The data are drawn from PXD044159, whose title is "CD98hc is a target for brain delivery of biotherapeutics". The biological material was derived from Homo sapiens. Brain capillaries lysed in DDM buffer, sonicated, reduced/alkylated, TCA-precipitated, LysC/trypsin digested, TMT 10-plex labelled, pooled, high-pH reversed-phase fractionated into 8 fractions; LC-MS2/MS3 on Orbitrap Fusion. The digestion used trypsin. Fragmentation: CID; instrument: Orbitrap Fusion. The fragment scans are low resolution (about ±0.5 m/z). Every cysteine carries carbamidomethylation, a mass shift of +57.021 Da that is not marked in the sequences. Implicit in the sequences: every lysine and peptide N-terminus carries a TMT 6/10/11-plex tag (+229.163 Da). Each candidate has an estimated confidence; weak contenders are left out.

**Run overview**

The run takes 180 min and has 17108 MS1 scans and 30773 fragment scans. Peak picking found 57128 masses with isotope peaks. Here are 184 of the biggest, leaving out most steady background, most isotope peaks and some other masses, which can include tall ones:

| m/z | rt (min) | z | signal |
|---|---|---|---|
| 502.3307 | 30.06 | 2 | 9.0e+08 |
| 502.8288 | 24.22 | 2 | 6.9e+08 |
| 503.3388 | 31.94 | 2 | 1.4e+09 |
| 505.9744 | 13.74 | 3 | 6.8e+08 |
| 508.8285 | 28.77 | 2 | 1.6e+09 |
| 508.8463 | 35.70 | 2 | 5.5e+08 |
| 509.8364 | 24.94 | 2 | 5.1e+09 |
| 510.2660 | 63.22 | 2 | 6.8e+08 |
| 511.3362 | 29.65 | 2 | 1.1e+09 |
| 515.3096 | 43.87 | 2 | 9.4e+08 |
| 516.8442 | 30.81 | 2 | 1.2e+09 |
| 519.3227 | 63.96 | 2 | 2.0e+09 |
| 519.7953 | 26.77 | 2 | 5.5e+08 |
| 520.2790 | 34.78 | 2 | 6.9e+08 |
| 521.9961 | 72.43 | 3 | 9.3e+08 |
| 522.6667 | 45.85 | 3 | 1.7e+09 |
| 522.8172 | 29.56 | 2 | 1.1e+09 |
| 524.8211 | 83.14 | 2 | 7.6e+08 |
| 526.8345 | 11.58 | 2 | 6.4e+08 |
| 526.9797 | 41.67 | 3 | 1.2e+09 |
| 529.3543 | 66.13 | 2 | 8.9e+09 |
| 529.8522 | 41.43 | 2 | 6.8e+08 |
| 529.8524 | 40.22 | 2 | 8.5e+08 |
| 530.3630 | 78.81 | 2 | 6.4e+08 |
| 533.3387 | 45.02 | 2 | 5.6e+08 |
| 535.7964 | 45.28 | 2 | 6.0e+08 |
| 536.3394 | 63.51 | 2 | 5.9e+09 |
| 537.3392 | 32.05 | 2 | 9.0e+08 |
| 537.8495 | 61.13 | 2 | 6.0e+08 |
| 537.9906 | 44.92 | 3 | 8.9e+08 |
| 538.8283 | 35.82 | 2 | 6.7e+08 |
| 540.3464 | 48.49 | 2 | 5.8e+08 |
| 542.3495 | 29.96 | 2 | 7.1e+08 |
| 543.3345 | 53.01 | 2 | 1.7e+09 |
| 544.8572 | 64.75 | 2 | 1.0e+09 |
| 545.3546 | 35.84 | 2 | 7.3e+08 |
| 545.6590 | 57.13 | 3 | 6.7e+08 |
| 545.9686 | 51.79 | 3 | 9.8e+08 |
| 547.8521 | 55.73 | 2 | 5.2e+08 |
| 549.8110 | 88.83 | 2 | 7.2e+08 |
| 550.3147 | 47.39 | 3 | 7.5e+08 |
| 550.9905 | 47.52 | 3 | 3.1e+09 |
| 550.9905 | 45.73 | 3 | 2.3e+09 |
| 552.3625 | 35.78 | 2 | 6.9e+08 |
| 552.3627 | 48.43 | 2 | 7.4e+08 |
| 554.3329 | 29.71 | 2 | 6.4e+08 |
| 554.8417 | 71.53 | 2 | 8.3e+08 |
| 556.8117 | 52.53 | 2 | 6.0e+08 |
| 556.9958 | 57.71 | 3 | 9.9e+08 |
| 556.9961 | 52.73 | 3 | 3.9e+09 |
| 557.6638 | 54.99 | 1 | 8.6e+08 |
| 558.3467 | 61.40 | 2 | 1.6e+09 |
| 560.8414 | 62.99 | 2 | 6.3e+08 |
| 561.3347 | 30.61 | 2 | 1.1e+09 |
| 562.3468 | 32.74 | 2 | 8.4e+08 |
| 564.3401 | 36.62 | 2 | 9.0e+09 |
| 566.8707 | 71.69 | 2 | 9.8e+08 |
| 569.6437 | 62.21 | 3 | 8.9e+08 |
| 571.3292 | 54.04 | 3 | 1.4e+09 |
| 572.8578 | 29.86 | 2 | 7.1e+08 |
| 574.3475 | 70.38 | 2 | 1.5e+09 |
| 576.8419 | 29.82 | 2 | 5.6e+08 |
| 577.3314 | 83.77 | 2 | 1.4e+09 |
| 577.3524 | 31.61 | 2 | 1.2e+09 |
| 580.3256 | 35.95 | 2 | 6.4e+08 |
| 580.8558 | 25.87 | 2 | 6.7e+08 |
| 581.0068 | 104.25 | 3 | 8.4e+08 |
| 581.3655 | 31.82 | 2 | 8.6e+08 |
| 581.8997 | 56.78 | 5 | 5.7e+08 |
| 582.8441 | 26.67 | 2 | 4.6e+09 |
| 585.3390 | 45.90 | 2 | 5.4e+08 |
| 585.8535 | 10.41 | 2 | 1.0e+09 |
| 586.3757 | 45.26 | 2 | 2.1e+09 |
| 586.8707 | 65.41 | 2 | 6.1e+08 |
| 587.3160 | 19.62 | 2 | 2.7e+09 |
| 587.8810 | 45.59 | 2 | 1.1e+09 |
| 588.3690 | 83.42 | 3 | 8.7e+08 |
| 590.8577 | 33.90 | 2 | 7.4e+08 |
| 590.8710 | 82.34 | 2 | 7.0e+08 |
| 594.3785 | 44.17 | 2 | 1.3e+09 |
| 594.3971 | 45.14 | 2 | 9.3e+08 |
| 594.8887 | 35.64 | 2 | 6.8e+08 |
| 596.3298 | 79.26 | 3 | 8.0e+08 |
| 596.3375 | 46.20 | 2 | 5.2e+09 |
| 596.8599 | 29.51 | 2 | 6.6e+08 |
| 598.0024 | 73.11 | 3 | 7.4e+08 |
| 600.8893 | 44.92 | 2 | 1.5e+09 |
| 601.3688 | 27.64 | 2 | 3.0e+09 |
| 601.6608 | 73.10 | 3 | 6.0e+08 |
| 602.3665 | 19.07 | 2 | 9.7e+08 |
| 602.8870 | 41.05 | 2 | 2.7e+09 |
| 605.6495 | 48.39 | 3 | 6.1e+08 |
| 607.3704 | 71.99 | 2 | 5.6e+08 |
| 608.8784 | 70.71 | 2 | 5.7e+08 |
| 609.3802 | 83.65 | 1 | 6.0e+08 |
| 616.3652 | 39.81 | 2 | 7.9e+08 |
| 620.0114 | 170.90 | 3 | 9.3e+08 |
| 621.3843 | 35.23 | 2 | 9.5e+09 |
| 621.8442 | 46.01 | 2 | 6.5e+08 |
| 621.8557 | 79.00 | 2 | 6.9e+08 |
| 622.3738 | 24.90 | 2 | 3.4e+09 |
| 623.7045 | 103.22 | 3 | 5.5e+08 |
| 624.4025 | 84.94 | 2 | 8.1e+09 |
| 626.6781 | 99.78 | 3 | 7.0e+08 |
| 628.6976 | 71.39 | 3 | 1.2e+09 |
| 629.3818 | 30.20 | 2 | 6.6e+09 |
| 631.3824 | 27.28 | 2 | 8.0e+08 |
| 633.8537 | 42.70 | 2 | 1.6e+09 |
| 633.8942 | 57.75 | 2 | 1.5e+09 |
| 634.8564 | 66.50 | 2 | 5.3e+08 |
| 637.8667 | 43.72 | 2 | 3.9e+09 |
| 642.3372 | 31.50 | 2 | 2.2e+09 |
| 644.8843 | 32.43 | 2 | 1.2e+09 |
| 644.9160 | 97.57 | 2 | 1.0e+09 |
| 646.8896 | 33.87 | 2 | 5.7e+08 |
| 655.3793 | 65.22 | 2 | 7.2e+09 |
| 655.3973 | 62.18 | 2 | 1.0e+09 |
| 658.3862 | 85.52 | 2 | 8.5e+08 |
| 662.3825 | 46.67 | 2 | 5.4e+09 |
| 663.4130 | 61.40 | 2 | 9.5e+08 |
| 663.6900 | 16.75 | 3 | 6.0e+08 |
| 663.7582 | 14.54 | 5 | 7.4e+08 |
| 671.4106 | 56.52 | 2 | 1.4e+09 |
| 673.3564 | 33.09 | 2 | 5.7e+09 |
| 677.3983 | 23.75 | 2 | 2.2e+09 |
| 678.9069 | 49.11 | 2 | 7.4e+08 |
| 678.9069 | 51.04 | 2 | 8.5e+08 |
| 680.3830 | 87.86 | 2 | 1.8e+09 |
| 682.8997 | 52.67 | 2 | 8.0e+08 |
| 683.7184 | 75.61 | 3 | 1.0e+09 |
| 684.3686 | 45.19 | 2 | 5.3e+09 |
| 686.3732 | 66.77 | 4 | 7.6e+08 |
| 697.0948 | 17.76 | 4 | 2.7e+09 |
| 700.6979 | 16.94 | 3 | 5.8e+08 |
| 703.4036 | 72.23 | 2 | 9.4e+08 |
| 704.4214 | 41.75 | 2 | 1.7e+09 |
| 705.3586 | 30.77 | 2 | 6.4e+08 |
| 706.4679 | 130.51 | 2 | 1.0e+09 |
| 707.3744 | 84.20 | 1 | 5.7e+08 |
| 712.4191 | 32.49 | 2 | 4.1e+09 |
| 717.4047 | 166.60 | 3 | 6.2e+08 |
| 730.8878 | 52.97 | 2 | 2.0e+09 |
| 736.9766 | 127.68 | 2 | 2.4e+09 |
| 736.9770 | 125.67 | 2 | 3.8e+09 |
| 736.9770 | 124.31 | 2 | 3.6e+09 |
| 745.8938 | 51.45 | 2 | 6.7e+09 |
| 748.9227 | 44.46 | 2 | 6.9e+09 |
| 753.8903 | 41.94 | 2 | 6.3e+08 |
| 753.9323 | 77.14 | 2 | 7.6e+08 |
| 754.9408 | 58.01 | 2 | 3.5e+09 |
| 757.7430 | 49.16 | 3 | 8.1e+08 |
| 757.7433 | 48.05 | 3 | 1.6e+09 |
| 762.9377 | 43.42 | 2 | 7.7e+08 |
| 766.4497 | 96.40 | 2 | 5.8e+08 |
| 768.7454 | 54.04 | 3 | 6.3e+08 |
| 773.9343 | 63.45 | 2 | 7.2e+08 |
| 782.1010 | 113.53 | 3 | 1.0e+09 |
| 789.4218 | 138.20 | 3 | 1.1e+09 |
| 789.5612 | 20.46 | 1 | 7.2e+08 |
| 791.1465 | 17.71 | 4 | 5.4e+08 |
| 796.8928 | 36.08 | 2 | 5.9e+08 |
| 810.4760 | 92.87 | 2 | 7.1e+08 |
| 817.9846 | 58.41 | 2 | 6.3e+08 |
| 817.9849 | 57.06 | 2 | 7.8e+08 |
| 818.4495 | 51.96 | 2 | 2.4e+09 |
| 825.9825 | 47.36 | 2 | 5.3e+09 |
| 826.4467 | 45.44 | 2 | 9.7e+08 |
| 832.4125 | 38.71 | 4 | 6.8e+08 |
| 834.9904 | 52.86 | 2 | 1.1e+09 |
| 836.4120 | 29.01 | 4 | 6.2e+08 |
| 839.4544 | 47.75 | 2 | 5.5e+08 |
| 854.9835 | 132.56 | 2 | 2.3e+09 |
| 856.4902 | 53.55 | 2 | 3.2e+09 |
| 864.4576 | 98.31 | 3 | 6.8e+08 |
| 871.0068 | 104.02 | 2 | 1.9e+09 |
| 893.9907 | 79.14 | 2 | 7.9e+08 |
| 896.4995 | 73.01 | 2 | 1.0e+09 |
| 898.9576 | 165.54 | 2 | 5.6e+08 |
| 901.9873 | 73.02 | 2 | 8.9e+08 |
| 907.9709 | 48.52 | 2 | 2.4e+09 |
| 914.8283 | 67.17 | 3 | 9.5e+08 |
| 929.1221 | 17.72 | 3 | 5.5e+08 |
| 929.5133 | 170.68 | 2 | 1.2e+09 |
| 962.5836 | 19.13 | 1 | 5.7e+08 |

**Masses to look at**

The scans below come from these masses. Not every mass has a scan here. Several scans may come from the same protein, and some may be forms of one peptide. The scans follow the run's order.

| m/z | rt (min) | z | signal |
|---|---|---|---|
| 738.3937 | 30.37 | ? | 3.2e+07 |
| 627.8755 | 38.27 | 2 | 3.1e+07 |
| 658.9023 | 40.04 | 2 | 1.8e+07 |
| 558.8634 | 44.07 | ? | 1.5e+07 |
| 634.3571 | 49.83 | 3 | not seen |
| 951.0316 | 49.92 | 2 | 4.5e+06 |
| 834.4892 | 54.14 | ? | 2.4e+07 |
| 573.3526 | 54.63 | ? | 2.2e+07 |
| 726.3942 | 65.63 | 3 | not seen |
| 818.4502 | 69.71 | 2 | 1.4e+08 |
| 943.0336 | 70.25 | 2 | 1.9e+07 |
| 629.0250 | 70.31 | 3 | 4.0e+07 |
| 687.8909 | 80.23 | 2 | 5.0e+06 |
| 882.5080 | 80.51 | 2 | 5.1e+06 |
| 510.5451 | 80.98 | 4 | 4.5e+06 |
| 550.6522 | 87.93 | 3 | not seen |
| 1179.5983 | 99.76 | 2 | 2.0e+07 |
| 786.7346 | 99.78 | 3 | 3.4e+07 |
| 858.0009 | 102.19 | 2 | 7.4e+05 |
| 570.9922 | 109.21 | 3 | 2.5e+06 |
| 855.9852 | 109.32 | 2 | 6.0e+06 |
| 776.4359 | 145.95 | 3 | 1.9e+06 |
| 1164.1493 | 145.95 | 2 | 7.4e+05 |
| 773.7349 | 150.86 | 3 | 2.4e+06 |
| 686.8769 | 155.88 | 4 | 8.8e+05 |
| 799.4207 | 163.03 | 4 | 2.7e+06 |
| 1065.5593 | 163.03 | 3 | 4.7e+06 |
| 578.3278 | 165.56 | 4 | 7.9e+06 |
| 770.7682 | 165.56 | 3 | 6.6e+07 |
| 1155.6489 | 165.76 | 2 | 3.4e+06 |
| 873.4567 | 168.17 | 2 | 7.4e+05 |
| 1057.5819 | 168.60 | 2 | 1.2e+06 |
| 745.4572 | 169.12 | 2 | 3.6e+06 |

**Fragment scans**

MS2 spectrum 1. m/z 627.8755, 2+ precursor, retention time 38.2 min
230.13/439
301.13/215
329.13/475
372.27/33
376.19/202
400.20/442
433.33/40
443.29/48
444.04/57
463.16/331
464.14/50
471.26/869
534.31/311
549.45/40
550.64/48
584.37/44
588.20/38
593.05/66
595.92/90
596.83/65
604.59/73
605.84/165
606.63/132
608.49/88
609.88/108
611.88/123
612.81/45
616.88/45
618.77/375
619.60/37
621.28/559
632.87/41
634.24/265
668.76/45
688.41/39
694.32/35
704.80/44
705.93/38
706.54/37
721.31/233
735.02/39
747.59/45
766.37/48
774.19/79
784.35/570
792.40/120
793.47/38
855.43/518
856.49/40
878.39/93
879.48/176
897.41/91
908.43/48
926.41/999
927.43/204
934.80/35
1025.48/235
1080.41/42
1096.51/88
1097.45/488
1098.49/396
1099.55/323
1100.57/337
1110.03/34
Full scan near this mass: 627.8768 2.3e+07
Peaks accounted for: y1 +K = 376.19, y2 +S = 463.16, y3 +A = 534.31, y4 +S = 621.28, y5 +Y = 784.35, y6 +A = 855.43, y7 +A = 926.41, b1 +V = 329.13, b2 +A = 400.20, b3 +A = 471.26, b4 +Y = 634.24, b5 +S = 721.31, b6 +A = 792.40, b7 +S = 879.48, y5-18 = 766.37, y7-18 = 908.43, a1 = 301.13, a2 = 372.27, a3 = 443.29, p-18(2+) = 618.77, y2+i = 464.14, b6+i = 793.47, y6+i = 856.49, y7+i = 927.43
Peptide: VAAYSASK, probability 99%
Source protein: 11-beta-hydroxysteroid dehydrogenase 1 (HSD11B1, P28845)

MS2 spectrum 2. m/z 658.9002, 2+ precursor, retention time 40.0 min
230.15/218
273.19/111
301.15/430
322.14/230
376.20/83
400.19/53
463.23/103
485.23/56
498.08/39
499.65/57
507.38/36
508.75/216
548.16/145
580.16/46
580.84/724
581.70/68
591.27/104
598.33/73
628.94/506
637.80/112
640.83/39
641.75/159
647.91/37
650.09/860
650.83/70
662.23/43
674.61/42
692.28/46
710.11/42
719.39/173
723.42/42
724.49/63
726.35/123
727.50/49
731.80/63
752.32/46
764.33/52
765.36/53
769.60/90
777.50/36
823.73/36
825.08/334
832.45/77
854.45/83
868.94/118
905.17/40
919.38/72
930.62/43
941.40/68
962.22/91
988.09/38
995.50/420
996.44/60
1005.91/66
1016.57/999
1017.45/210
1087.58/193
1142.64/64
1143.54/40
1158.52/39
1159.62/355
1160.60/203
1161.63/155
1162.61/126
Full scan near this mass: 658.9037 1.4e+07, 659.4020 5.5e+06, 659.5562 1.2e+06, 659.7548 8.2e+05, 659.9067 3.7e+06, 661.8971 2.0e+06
Peaks accounted for: y1 +K = 376.20, y2 +S = 463.23, y3 +Q = 591.27, y5 +GA = 719.39, y6 +L = 832.45, y8 +PS = 1016.57, y8(2+) = 508.75, b1 +A = 301.15, b3 +PS = 485.23, b4 +L = 598.33, b6 +GA = 726.35, b7 +Q = 854.45, b8 +S = 941.40, a1 = 273.19, p-18(2+) = 650.09, b6+i = 727.50, y8+i = 1017.45
Peptide: APSLGAQSK, probability 99%
Source protein: Cingulin-like protein 1 (CGNL1, Q0VF96)

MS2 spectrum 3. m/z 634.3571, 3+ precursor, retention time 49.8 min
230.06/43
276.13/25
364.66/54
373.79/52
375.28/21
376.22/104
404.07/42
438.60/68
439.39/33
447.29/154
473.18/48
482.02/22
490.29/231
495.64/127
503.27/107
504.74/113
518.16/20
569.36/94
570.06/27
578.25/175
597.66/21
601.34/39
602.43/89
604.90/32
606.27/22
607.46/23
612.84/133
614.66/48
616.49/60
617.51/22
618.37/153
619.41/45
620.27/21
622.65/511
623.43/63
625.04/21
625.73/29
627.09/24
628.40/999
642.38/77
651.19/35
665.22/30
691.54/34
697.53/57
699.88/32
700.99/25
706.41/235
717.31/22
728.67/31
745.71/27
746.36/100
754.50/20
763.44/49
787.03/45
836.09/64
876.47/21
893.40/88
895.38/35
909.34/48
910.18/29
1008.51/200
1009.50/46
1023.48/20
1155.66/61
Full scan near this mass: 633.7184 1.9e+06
Peaks accounted for: y1 +K = 376.22, y2 +N = 490.29, y3 +Q = 618.37, y4 +Q = 746.36, y5 +M[Oxidation] = 893.40, y5(2+) = 447.29, y10(2+) = 699.88, y12(2+) +SS = 787.03, b3 +VSS = 503.27, b8 = 1008.51, b8(2+) = 504.74, b9 +M[Oxidation] = 1155.66, b9(2+) = 578.25, b11(2+) +QQ = 706.41, b12(2+) +N = 763.44, y3-17 = 601.34, b9-18(2+) = 569.36, p-18(3+) = 628.40, y3+i = 619.41, b8+i = 1009.50
Peptide: VSSPPPTIM[Oxidation]QQNK, probability 99%
Source protein: Tensin-1 (TNS1, Q9HBL0)

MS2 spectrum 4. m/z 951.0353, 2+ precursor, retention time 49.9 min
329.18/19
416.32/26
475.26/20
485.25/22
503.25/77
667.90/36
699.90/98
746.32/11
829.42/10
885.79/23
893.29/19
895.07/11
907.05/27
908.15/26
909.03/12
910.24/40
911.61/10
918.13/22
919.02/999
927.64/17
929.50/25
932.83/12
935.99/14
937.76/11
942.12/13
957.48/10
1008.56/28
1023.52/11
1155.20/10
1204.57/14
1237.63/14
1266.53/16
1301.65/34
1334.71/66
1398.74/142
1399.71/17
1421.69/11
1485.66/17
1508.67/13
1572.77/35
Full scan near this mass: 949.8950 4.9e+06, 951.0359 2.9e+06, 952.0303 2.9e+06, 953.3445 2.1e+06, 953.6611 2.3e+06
The same neutral mass as scan 3, at another charge and at about the same time. The peaks in common include that scan's b3, b8 and y10(2+).
Peaks accounted for: y9 = 1301.65, y10 +P = 1398.74, y10(2+) = 699.90, y12 +SS = 1572.77, b1 +V = 329.18, b2 +S = 416.32, b3 +S = 503.25, b8 = 1008.56, b3-18 = 485.25, a3 = 475.26, y10+i = 1399.71
Peptide: VSSPPPTIM[Oxidation]QQNK, probability 99%
Source protein: Tensin-1 (TNS1, Q9HBL0)

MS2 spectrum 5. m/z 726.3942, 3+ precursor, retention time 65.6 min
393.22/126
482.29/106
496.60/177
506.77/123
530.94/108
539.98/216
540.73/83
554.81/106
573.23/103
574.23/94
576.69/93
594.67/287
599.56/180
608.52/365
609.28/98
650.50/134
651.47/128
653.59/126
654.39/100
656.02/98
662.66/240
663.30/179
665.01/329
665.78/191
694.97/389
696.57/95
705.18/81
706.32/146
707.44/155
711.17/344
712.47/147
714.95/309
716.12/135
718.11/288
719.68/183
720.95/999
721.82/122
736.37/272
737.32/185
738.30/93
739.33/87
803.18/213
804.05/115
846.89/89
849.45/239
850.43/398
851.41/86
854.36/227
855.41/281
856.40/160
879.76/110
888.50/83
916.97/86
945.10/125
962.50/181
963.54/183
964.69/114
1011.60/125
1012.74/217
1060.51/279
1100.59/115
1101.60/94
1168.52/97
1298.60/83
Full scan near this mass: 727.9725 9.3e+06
Peaks accounted for: y5 = 573.23, y6 +Y = 736.37, y7 +L = 849.45, y8 +L = 962.50, b6 = 854.36, b8(2+) +HS = 539.98, b9(2+) +H = 608.52, b10(2+) +L = 665.01, b12(2+) +LY = 803.18
Peptide: LNGPQDHSHLLYSTIPR, probability 99%
Source protein: Catenin delta-1 (CTNND1, O60716)

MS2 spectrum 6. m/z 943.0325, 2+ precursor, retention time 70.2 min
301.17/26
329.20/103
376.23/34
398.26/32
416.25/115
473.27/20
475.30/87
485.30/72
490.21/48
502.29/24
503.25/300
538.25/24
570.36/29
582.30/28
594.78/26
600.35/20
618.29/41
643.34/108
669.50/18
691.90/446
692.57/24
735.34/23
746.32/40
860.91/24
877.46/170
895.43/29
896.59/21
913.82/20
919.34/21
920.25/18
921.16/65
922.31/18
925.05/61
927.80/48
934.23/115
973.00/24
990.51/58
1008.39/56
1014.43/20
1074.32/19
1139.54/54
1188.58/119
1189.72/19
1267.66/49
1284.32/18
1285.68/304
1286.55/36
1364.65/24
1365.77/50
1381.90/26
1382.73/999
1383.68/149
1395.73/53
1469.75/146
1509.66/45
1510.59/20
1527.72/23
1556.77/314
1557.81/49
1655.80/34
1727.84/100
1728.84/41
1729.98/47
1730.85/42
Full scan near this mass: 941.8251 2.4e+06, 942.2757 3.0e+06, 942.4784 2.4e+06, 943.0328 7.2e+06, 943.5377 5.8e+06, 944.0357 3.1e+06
Compared with scan 3, the neutral mass is about 16.00 Da lighter. Shared peaks include that scan's b3, y1, y2, y3 and y4. Shifted by that mass, divided by the ion's charge: that scan's b9 to 1139.54, y5 to 877.46, y10(2+) to 691.90.
Peaks accounted for: y1 +K = 376.23, y2 +N = 490.21, y3 +Q = 618.29, y4 +Q = 746.32, y5 +M = 877.46, y8 +PTI = 1188.58, y8(2+) = 594.78, y9 +P = 1285.68, y9(2+) = 643.34, y10 +P = 1382.73, y10(2+) = 691.90, y11 +S = 1469.75, y11(2+) = 735.34, y12 +S = 1556.77, b1 +V = 329.20, b2 +S = 416.25, b3 +S = 503.25, b7 = 895.43, b9 +IM = 1139.54, b11 +QQ = 1395.73, b12 +N = 1509.66, y2-17 = 473.27, y10-18 = 1364.65, y10-17 = 1365.77, b2-18 = 398.26, b3-18 = 485.30, b4-18 = 582.30, a1 = 301.17, a3 = 475.30, p-18(2+) = 934.23, b7+i = 896.59, y8+i = 1189.72, y9+i = 1286.55, y10+i = 1383.68, b12+i = 1510.59, y12+i = 1557.81
Peptide: VSSPPPTIMQQNK, probability 99%
Source protein: Tensin-1 (TNS1, Q9HBL0)

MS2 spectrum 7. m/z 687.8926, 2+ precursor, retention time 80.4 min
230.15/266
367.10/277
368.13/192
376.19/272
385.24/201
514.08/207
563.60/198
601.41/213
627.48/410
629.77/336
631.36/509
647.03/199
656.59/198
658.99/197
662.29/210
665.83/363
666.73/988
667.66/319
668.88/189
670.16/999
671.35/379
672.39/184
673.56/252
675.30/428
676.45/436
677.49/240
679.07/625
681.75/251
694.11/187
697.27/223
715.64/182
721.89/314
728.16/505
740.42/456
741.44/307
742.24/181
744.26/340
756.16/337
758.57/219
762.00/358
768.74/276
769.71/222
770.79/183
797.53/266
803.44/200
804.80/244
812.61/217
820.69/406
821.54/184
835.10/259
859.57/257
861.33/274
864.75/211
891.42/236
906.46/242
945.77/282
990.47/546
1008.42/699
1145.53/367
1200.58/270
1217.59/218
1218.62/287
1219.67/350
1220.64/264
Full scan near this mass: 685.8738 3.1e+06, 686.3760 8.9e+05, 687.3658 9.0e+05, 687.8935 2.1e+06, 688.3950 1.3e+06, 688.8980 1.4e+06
Peaks accounted for: y3 +PLR = 385.24, y5 +FV = 631.36, y7 +TE = 861.33, y8 +F = 1008.42, b1 +H = 367.10, b2 +F = 514.08, b4 +TE = 744.26, b5 +F = 891.42, b6 +V = 990.47, b8 +PL = 1200.58, p-18(2+) = 679.07
Peptide: HFTEFVPLR, probability 98%
Source protein: V-type proton ATPase catalytic subunit A (ATP6V1A, P38606)

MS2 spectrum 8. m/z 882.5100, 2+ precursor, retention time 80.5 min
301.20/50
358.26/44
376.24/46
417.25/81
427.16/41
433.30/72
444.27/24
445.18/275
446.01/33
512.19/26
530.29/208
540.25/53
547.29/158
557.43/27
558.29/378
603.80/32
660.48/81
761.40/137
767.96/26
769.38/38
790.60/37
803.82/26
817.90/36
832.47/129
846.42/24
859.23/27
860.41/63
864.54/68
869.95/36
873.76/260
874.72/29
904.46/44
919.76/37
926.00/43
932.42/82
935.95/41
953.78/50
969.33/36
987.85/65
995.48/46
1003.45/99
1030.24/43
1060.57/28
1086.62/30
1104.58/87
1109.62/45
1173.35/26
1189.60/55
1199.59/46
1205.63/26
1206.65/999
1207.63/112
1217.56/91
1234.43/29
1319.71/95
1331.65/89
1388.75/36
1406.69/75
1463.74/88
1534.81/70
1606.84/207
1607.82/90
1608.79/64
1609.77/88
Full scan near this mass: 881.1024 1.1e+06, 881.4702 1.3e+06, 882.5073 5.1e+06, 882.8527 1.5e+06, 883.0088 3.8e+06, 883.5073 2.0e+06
Peaks accounted for: y1 +K = 376.24, y2 +G = 433.30, y3 +N = 547.29, y5 +TI = 761.40, y6 +A = 832.47, y7 +Y = 995.48, y8 +N = 1109.62, y9 +P = 1206.65, y9(2+) = 603.80, y10 +L = 1319.71, y11 +S = 1406.69, y12 +G = 1463.74, b1 +A = 301.20, b3 +GS = 445.18, b4 +L = 558.29, b6 +PN = 769.38, b7 +Y = 932.42, b8 +A = 1003.45, b9 +T = 1104.58, b10 +I = 1217.56, b11 +N = 1331.65, b3-18 = 427.16, b4-18 = 540.25, b9-18 = 1086.62, b10-18 = 1199.59, a3 = 417.25, a7 = 904.46, a4 or y3-17 = 530.29, y4 or y10(2+) = 660.48, p-18(2+) = 873.76, b3+i = 446.01, y9+i = 1207.63
Peptide: AGSLPNYATINGK, probability 99%
Source protein: Tensin-1 (TNS1, Q9HBL0)

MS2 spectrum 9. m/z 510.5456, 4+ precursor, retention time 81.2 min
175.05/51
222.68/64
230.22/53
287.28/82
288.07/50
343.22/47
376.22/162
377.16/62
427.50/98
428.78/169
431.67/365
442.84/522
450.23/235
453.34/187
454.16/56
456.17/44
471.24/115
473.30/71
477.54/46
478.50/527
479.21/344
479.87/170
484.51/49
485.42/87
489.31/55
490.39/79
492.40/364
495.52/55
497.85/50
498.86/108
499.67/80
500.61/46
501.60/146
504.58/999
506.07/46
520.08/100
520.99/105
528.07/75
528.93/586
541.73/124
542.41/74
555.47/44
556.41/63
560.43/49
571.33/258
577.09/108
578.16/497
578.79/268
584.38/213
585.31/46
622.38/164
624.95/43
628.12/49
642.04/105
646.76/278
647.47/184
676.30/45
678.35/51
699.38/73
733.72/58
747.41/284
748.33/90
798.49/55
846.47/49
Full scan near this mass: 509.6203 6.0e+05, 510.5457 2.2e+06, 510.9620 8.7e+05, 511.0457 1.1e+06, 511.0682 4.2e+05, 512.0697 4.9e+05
Peaks accounted for: y1 +R = 175.05, y4(2+) +ELR = 287.28, y8(2+) = 479.21, y9(2+) +V = 528.93, y10(2+) +V = 578.16, y11(2+) +H = 646.76, y11(3+) = 431.67, b1 +L = 343.22, b2 +Q = 471.24, b3 +L = 584.38, b4 +Y = 747.41, b5(2+) +H = 442.84, b6(2+) +V = 492.40, b7(2+) +V = 541.73, b12(2+) = 798.49, b2-18 = 453.34, b3+i = 585.31, b4+i = 748.33
Peptide: LQLYHVVPSAEELRR, probability 99%
Source protein: Rho guanine nucleotide exchange factor 37 (ARHGEF37, A1IGU5)

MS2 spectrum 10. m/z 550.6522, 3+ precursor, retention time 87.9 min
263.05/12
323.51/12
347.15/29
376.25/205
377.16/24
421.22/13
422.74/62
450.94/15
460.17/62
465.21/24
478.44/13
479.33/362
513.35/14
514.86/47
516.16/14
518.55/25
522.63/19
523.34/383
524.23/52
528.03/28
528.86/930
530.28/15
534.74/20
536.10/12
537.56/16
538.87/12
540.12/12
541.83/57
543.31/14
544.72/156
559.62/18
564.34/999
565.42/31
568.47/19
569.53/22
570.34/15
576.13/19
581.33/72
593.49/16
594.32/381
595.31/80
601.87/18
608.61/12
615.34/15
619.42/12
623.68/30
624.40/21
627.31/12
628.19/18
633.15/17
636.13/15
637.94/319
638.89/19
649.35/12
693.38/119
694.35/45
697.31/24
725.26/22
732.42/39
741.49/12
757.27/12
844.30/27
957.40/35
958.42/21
Peaks accounted for: y1 +K = 376.25, y2 +F = 523.34, y3 +A = 594.32, y4 +V = 693.38, y4(2+) = 347.15, y7(2+) +QFL = 541.83, b4 = 697.31, b5 +F = 844.30, b5(2+) = 422.74, b6 +L = 957.40, b6(2+) = 479.33, b7(2+) +V = 528.86, b8(2+) +A = 564.34, b9(2+) +F = 637.94, p-18(3+) = 544.72, y1+i = 377.16, y2+i = 524.23, y3+i = 595.31, y4+i = 694.35, b6+i = 958.42
Peptide: HSDQFLVAFK, probability 99%
Source protein: ATP synthase F(1) complex subunit gamma, mitochondrial (ATP5F1C, P36542)

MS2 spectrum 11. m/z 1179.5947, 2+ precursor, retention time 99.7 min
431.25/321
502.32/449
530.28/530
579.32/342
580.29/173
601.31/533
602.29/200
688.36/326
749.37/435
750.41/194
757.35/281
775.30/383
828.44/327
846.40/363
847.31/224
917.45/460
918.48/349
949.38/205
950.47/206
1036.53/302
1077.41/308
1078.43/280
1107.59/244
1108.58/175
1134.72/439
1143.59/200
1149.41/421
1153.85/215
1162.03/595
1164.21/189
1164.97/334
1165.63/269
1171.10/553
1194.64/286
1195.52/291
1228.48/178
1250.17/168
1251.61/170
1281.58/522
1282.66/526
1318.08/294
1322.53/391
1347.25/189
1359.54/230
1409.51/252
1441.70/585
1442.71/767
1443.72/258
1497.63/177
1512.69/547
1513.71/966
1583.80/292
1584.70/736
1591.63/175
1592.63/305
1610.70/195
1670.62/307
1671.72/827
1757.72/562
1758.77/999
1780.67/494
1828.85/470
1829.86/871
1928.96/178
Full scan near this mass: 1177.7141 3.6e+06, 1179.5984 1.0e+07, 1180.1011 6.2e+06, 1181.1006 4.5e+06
Peaks accounted for: y5 = 579.32, y7 +GL = 749.37, y9 +SL = 949.38, y10 +S = 1036.53, y11 +A = 1107.59, y12 +S = 1194.64, y13 +S = 1281.58, y14 +C = 1441.70, y15 +A = 1512.69, y16 +A = 1583.80, y17 +S = 1670.62, y18 +S = 1757.72, y19 +A = 1828.85, b2 +SN = 431.25, b3 +V = 530.28, b4 +A = 601.31, b5 +S = 688.36, b6 +S = 775.30, b7 +A = 846.40, b8 +A = 917.45, b9 +C = 1077.41, b11 +SS = 1251.61, b12 +A = 1322.53, b13 +S = 1409.51, b6-18 = 757.35, b7-18 = 828.44, b15-18 = 1591.63, a3 = 502.32, y5+i = 580.29, b4+i = 602.29, y7+i = 750.41, b7+i = 847.31, y11+i = 1108.58, y13+i = 1282.66
Peptide: SNVASSAACSSASSLGLGLAYR, probability 99%
Source protein: Alpha-internexin (INA, Q16352)

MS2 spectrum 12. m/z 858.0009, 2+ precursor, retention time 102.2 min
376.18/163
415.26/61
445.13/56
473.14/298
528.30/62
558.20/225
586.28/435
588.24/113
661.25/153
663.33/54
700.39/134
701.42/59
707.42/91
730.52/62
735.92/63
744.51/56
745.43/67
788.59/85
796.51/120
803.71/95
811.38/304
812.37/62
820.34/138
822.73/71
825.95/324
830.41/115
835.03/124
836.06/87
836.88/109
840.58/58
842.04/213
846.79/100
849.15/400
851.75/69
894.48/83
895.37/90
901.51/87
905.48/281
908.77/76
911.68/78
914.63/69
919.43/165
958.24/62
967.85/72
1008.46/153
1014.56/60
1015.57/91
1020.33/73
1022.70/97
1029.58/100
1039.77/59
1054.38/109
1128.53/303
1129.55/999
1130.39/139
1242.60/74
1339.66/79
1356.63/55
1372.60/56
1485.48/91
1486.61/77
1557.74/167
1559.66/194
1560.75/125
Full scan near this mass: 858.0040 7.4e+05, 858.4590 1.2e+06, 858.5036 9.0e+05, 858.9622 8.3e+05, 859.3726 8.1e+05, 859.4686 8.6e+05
Peaks accounted for: y1 +K = 376.18, y4 +CGN = 707.42, y5 +L = 820.34, y6 +V = 919.43, y8 +PI = 1129.55, y9 +I = 1242.60, y10 +N = 1356.63, b2 +EN = 473.14, b3 +I = 586.28, b5 +PI = 796.51, b6 +V = 895.37, b7 +L = 1008.46, y7-18 = 1014.56, y7-17 = 1015.57, a2 = 445.13, a3 = 558.20, p-18(2+) = 849.15, y8+i = 1130.39
Peptide: ENIPIVLCGNK, probability 99%
Source protein: GTP-binding nuclear protein Ran (RAN, P62826)

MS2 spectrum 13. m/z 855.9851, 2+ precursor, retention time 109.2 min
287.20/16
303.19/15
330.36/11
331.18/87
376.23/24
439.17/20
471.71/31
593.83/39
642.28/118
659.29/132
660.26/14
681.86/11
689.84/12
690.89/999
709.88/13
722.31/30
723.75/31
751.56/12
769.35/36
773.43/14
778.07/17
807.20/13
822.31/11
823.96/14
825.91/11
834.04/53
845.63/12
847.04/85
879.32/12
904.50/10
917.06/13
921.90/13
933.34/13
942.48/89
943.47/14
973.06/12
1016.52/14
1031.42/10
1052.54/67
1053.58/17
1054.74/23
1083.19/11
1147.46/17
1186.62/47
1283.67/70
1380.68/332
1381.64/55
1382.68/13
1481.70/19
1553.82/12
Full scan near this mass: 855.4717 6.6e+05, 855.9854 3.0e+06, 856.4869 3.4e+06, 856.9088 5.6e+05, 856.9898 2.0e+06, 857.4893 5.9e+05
Peaks accounted for: y1 +K = 376.23, y3 +PW = 659.29, y6 +PGE = 942.48, y6(2+) = 471.71, y8 +PF = 1186.62, y8(2+) = 593.83, y9 +P = 1283.67, y10 +P = 1380.68, y10(2+) = 690.89, b1 +T = 331.18, b5 = 769.35, b8 +PGE = 1052.54, y9(2+) or y3-17 = 642.28, p-18(2+) = 847.04, y3+i = 660.26, y6+i = 943.47, b8+i = 1053.58, y10+i = 1381.64
Peptide: TPPPFPGEPWK, probability 99%
Source protein: Heat shock protein beta-8 (HSPB8, Q9UJY1)

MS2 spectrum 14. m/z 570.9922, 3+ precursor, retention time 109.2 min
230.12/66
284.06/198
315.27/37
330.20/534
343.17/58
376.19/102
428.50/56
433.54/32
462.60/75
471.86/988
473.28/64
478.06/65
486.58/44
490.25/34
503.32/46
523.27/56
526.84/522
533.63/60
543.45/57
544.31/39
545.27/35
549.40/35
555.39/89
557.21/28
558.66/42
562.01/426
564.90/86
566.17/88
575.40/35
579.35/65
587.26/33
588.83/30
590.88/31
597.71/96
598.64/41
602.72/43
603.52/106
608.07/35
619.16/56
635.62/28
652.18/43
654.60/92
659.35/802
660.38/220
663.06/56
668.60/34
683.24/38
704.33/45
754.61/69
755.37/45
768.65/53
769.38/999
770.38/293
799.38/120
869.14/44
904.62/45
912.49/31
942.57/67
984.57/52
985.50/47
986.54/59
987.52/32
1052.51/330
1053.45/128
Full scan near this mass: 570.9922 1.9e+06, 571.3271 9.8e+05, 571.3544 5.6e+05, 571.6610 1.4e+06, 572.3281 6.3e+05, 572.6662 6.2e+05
Same neutral mass as scan 13, at another charge and at about the same time. Shared peaks include that scan's b5, b8, y1, y3, y6 and y6(2+).
Peaks accounted for: y1 +K = 376.19, y3 +PW = 659.35, y3(2+) = 330.20, y6 +PGE = 942.57, y6(2+) = 471.86, b5 = 769.38, b8 +PGE = 1052.51, b8(2+) = 526.84, b9(2+) +P = 575.40, b9-18(2+) = 566.17, p-18(3+) = 564.90, y3+i = 660.38, b8+i = 1053.45
Peptide: TPPPFPGEPWK, probability 99%
Source protein: Heat shock protein beta-8 (HSPB8, Q9UJY1)

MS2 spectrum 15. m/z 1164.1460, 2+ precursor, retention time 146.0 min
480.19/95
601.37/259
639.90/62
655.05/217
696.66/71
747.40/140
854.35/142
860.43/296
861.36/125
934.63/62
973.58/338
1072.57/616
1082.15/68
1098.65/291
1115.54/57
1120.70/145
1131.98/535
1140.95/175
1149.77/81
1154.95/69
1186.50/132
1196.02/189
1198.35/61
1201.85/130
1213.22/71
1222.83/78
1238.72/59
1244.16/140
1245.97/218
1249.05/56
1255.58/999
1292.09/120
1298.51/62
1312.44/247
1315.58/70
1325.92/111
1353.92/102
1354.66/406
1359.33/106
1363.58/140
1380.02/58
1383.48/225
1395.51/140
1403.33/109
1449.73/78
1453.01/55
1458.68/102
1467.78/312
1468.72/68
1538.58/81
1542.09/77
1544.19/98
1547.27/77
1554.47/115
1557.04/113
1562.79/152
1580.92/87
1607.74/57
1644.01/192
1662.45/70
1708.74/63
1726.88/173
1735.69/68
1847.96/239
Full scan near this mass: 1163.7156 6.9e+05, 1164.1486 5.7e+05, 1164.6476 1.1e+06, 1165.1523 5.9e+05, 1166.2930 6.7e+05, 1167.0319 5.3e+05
Peaks accounted for: y5 = 601.37, y11 = 1255.58, y12 +V = 1354.66, y13 +I = 1467.78, y14 +L = 1580.92, y17 +PGL = 1847.96, b2 +SY = 480.19, b5 +PGL = 747.40, b6 +L = 860.43, b7 +I = 973.58, b8 +V = 1072.57, b14 = 1726.88, y13-18 = 1449.73, y14-18 = 1562.79, p-18(2+) = 1154.95, b6+i = 861.36, y13+i = 1468.72
Peptide: SYPGLLIVPQSVQDNALQR, probability 90%
Source protein: Myotubularin-related protein 5 (SBF1, O95248)

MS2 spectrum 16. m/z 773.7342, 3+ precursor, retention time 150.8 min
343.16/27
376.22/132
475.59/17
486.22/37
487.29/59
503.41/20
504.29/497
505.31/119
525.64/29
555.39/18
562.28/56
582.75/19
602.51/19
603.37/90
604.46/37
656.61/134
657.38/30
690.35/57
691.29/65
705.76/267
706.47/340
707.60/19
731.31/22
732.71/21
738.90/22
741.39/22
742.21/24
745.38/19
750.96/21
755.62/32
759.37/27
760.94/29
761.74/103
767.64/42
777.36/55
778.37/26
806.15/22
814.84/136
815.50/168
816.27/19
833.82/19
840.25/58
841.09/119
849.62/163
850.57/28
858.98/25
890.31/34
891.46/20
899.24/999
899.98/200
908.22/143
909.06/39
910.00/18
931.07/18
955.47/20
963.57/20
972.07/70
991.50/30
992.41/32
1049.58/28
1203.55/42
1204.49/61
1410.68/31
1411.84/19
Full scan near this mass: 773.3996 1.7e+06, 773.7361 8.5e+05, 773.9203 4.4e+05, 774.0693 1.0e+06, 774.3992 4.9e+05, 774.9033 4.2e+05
Peaks accounted for: y1 +K = 376.22, y2 +Q = 504.29, y3 +V = 603.37, y4 +S = 690.35, y5 +S = 777.36, b3 +CTA = 562.28, b7 = 1049.58, b9(2+) +DF = 656.61, b10 +V = 1410.68, b10(2+) = 705.76, b12(2+) +MS = 814.84, b14(2+) +SV = 908.22, b15(2+) +Q = 972.07, y2-18 = 486.22, y2-17 = 487.29, b13-18(2+) = 849.62, b14-18(2+) = 899.24, y2+i = 505.31, y3+i = 604.46, y5+i = 778.37, b10+i = 1411.84
Peptide: CTAPQYVDFVMSSVQK at M+1, probability 90%
Source protein: MOB kinase activator 2 (MOB2, Q70IA6)

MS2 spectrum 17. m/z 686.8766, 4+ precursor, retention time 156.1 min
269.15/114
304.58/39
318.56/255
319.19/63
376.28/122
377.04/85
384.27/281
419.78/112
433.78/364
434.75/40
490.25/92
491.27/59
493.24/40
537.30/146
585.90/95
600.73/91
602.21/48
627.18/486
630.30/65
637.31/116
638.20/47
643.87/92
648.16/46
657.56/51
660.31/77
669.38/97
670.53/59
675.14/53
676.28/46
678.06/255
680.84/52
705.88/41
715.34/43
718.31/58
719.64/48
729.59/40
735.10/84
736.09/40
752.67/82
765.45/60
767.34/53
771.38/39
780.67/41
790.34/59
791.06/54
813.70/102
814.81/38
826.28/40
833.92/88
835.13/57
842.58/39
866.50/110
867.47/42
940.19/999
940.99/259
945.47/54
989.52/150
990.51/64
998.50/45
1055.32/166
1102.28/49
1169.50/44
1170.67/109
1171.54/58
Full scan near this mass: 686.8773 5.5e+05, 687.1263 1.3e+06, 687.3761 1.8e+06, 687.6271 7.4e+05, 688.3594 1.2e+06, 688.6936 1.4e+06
Peaks accounted for: y5 = 602.21, y6 +L = 715.34, y14(2+) = 833.92, y16(2+) +PD = 940.19, y16(3+) = 627.18, y17(2+) +V = 989.52, y18(2+) +M = 1055.32, b3 +GLH = 537.30, b3(2+) = 269.15, b4(2+) +V = 318.56, b5 +M = 767.34, b6 +V = 866.50, b6(2+) = 433.78, b14(3+) = 600.73, b15(3+) +E = 643.87, y3-18 or b5(2+) = 384.27, b6+i = 867.47
Peptide: GLHVMVPDIVQMHIETLEAVQR, probability 90%
Source protein: Myotubularin-related protein 5 (SBF1, O95248)

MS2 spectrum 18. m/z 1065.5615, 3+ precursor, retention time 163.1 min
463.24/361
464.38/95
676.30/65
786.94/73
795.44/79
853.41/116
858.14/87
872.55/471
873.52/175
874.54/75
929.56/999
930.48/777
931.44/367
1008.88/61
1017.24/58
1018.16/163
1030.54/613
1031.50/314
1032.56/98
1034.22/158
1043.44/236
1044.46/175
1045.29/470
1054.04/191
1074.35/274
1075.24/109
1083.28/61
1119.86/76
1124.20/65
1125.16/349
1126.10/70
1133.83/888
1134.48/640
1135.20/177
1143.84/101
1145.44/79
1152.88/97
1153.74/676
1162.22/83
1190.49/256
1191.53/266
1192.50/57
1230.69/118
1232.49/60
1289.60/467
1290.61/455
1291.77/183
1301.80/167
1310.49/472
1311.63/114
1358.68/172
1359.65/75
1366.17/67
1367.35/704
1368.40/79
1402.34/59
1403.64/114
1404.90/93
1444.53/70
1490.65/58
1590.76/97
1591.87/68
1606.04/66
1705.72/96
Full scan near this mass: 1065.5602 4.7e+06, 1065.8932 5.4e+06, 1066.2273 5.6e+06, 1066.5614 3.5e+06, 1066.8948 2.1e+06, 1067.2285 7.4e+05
Peaks accounted for: y2 +SK = 463.24, y6 = 872.55, y7 +G = 929.56, y8 +T = 1030.54, y9 +L = 1143.84, y10 +S = 1230.69, b8 = 1043.44, b9 +F = 1190.49, b10 +V = 1289.60, b11 +N = 1403.64, b13(2+) +SV = 795.44, b18(2+) = 1083.28, b19(2+) +T = 1133.83, b20(2+) +G = 1162.22, b23(2+) +PQA = 1310.49, y19-18(2+) = 1124.20, y14(2+) or b14(2+) = 853.41, y2+i = 464.38, y6+i = 873.52, y8+i = 1031.50, b8+i = 1044.46, b10+i = 1290.61
Peptide: QGAACNVLFVNSVDMESLTGPQAISK, probability 99%
Source protein: Tensin-1 (TNS1, Q9HBL0)

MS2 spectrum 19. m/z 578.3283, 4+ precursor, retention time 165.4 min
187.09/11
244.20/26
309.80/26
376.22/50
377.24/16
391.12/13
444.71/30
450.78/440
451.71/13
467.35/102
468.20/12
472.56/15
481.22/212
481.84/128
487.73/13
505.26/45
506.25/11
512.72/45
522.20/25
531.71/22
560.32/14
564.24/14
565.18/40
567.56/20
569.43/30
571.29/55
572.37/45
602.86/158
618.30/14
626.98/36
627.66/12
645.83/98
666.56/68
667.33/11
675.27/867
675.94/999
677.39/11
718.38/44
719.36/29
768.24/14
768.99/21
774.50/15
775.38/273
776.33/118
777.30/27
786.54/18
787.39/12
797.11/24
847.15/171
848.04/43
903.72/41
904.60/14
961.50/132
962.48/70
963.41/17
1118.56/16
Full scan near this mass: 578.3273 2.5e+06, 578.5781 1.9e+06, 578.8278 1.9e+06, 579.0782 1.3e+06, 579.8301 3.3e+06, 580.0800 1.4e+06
Peaks accounted for: y1 +K = 376.22, y2 +E = 505.26, y3(2+) +L = 309.80, y8(2+) = 569.43, y9(2+) +D = 626.98, y10(2+) +P = 675.27, y10(3+) = 450.78, y12(2+) +GW = 797.11, y12(3+) = 531.71, b3 +VLE = 571.29, b4 +F = 718.38, b5 +G = 775.38, b6 +W = 961.50, b6(2+) = 481.22, b13(2+) = 847.15, b14(2+) +L = 903.72, y1+i = 377.24, y2+i = 506.25, b5+i = 776.33, b6+i = 962.48
Peptide: VLEFGWPDLHTPALEK, probability 99%
Source protein: Tensin-1 (TNS1, Q9HBL0)

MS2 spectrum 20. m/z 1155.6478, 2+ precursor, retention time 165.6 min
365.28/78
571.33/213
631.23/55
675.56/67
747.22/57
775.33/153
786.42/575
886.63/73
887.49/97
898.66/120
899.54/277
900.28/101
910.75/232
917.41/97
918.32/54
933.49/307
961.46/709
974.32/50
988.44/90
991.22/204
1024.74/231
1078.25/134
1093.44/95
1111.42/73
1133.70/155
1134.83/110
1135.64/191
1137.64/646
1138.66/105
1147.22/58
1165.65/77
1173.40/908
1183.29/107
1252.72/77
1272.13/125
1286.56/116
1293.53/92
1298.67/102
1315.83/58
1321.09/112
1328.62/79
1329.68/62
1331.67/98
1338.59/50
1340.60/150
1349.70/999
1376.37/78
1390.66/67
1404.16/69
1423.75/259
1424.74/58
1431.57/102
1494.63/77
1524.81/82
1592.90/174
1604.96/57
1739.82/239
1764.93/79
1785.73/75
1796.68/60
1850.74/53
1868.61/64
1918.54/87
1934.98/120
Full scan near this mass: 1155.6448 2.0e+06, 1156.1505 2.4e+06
The same neutral mass as scan 19, in a different charge state and at about the same time. Shared peaks include scan 19's b3, b5, b6 and y10(2+).
Peaks accounted for: y5 = 786.42, y6 +T = 887.49, y7 +H = 1024.74, y8 +L = 1137.64, y9 +D = 1252.72, y10 +P = 1349.70, y10(2+) = 675.56, y12 +GW = 1592.90, y13 +F = 1739.82, b3 +VLE = 571.33, b5 +FG = 775.33, b6 +W = 961.46, b8 +PD = 1173.40, b9 +L = 1286.56, b10 +H = 1423.75, b11 +T = 1524.81, b15 = 1934.98, y10-18 = 1331.67, y14-18 = 1850.74, a5 = 747.22, a6 = 933.49, y8+i = 1138.66, b10+i = 1424.74
Peptide: VLEFGWPDLHTPALEK, probability 99%
Source protein: Tensin-1 (TNS1, Q9HBL0)

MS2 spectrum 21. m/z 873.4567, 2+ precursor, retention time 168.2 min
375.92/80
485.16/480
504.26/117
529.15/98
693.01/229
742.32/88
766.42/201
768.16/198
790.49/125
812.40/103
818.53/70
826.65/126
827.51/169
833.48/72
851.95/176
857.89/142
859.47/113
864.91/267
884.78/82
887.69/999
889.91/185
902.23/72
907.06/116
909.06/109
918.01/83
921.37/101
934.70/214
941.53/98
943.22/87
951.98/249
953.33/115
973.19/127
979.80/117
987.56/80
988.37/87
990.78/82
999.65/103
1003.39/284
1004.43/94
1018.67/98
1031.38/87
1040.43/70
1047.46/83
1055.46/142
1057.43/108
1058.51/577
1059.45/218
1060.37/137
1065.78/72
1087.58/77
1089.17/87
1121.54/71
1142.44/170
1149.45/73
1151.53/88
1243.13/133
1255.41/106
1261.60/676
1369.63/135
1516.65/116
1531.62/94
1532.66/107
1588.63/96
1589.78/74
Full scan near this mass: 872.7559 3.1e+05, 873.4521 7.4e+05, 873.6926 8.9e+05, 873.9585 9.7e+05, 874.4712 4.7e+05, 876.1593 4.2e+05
Peaks accounted for: y3 +FYR = 485.16, y6 +LVD = 812.40, y7 +E = 941.53, y8 +N = 1055.46, y11 +NSL = 1369.63, b7 = 1047.46, b9 +VD = 1261.60, y9-17 = 1151.53
Peptide: FNSLNELVDFYR, probability 99%
Source protein: GRB2-related adapter protein (GRAP, Q13588)

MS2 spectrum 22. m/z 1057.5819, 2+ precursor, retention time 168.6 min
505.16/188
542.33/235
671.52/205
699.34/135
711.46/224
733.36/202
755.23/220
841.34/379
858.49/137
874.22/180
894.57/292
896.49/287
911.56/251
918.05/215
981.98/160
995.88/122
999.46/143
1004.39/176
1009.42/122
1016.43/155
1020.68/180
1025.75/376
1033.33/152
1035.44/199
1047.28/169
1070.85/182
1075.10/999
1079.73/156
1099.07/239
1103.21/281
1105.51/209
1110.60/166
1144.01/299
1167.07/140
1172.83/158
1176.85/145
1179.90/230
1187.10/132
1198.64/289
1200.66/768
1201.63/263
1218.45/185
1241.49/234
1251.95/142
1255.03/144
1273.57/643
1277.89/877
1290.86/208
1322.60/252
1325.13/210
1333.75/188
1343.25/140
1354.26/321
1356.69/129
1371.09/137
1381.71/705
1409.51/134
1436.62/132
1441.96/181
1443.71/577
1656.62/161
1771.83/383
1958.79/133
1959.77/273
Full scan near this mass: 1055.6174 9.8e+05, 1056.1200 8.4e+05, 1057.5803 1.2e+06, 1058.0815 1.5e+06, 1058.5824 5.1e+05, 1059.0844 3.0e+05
Peaks accounted for: y6 = 733.36, y7 +Y = 896.49, y8 +L = 1009.42, y8(2+) = 505.16, y9 +T = 1110.60, y10 +Y = 1273.57, y12 +GI = 1443.71, y15 +AQE = 1771.83, b3 +LAQ = 542.33, b6 +EGI = 841.34, b7 +Y = 1004.39, b8 +T = 1105.51, b10 +LY = 1381.71, b5-17 = 711.46, b9-18 = 1200.66
Peptide: LAQEGIYTLYPFINSR, probability 99%
Source protein: RNA cytosine C(5)-methyltransferase NSUN2 (NSUN2, Q08J23)

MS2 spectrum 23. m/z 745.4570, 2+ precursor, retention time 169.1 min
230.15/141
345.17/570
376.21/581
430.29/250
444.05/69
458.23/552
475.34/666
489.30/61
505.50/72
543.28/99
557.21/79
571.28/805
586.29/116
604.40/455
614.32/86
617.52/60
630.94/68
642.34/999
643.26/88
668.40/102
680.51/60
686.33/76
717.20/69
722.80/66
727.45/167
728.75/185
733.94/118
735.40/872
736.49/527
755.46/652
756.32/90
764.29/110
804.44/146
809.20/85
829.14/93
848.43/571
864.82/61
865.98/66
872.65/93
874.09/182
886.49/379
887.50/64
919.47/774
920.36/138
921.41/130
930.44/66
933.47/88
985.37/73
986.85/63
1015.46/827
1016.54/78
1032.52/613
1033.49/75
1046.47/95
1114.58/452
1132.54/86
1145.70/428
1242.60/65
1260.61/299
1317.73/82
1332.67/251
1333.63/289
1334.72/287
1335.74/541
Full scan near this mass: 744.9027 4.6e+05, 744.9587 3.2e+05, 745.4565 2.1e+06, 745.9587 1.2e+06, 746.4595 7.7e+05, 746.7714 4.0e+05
Peaks accounted for: y1 +K = 376.21, y2 +V = 475.34, y3 +E = 604.40, y4 +M = 735.40, y5 +L = 848.43, y6 +A = 919.47, y7 +L = 1032.52, y8 +I = 1145.70, b1 +D = 345.17, b2 +I = 458.23, b3 +L = 571.28, b4 +A = 642.34, b5 +L = 755.46, b6 +M = 886.49, b7 +E = 1015.46, b8 +V = 1114.58, y3-18 = 586.29, a2 = 430.29, a3 = 543.28, a4 = 614.32, a5 = 727.45, b4+i = 643.26, b5+i = 756.32, b6+i = 887.50, y6+i = 920.36, b7+i = 1016.54, y7+i = 1033.49
Peptide: DILALMEVK, probability 99%
Source protein: THAP domain-containing protein 11 (THAP11, Q96EK4)

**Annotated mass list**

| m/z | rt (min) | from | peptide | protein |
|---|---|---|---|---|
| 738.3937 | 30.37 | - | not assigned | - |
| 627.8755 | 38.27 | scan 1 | VAAYSASK | HSD11B1 |
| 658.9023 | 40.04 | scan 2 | APSLGAQSK | CGNL1 |
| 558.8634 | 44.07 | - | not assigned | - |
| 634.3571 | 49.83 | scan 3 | VSSPPPTIM[Oxidation]QQNK | TNS1 |
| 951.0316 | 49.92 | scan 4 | VSSPPPTIM[Oxidation]QQNK | TNS1 |
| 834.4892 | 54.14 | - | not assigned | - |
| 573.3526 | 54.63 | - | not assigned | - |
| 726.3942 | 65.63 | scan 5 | LNGPQDHSHLLYSTIPR | CTNND1 |
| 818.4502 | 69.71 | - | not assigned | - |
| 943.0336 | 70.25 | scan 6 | VSSPPPTIMQQNK | TNS1 |
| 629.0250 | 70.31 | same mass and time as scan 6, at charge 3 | VSSPPPTIMQQNK | TNS1 |
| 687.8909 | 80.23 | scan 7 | HFTEFVPLR | ATP6V1A |
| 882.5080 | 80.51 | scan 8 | AGSLPNYATINGK | TNS1 |
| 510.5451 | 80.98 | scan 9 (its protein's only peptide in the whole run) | LQLYHVVPSAEELRR | ARHGEF37 (rests on one peptide) |
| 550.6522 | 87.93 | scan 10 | HSDQFLVAFK | ATP5F1C |
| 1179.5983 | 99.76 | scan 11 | SNVASSAACSSASSLGLGLAYR | INA |
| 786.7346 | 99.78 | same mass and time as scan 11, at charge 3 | SNVASSAACSSASSLGLGLAYR | INA |
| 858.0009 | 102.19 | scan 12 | ENIPIVLCGNK | RAN |
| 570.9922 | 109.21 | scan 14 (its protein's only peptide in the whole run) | TPPPFPGEPWK | HSPB8 (rests on one peptide) |
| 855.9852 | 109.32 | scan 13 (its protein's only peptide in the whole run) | TPPPFPGEPWK | HSPB8 (rests on one peptide) |
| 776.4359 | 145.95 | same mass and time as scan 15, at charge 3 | SYPGLLIVPQSVQDNALQR | SBF1 |
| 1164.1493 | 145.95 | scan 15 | SYPGLLIVPQSVQDNALQR | SBF1 |
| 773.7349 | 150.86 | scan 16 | CTAPQYVDFVMSSVQK at M+1 | MOB2 |
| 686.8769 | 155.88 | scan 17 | GLHVMVPDIVQMHIETLEAVQR | SBF1 |
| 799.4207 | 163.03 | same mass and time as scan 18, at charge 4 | QGAACNVLFVNSVDMESLTGPQAISK | TNS1 |
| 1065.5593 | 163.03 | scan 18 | QGAACNVLFVNSVDMESLTGPQAISK | TNS1 |
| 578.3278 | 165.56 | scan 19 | VLEFGWPDLHTPALEK | TNS1 |
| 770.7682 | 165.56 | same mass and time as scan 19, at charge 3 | VLEFGWPDLHTPALEK | TNS1 |
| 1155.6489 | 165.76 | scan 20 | VLEFGWPDLHTPALEK | TNS1 |
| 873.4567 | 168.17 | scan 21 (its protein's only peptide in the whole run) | FNSLNELVDFYR | GRAP (rests on one peptide) |
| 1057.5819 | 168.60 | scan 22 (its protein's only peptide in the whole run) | LAQEGIYTLYPFINSR | NSUN2 (rests on one peptide) |
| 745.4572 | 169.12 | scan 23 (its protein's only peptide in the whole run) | DILALMEVK | THAP11 (rests on one peptide) |

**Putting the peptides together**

- Scans 3, 4, 6, 8, 18, 19 and 20: 4 peptides of Tensin-1 (TNS1, Q9HBL0). These scans cover residues 199-214, 1502-1514, 1607-1619 and 1699-1724 of its 1839 residues.
- Scans 15 and 17: 2 peptides of Myotubularin-related protein 5 (SBF1, O95248). These scans cover residues 851-872 and 1165-1183 of its 1868 residues.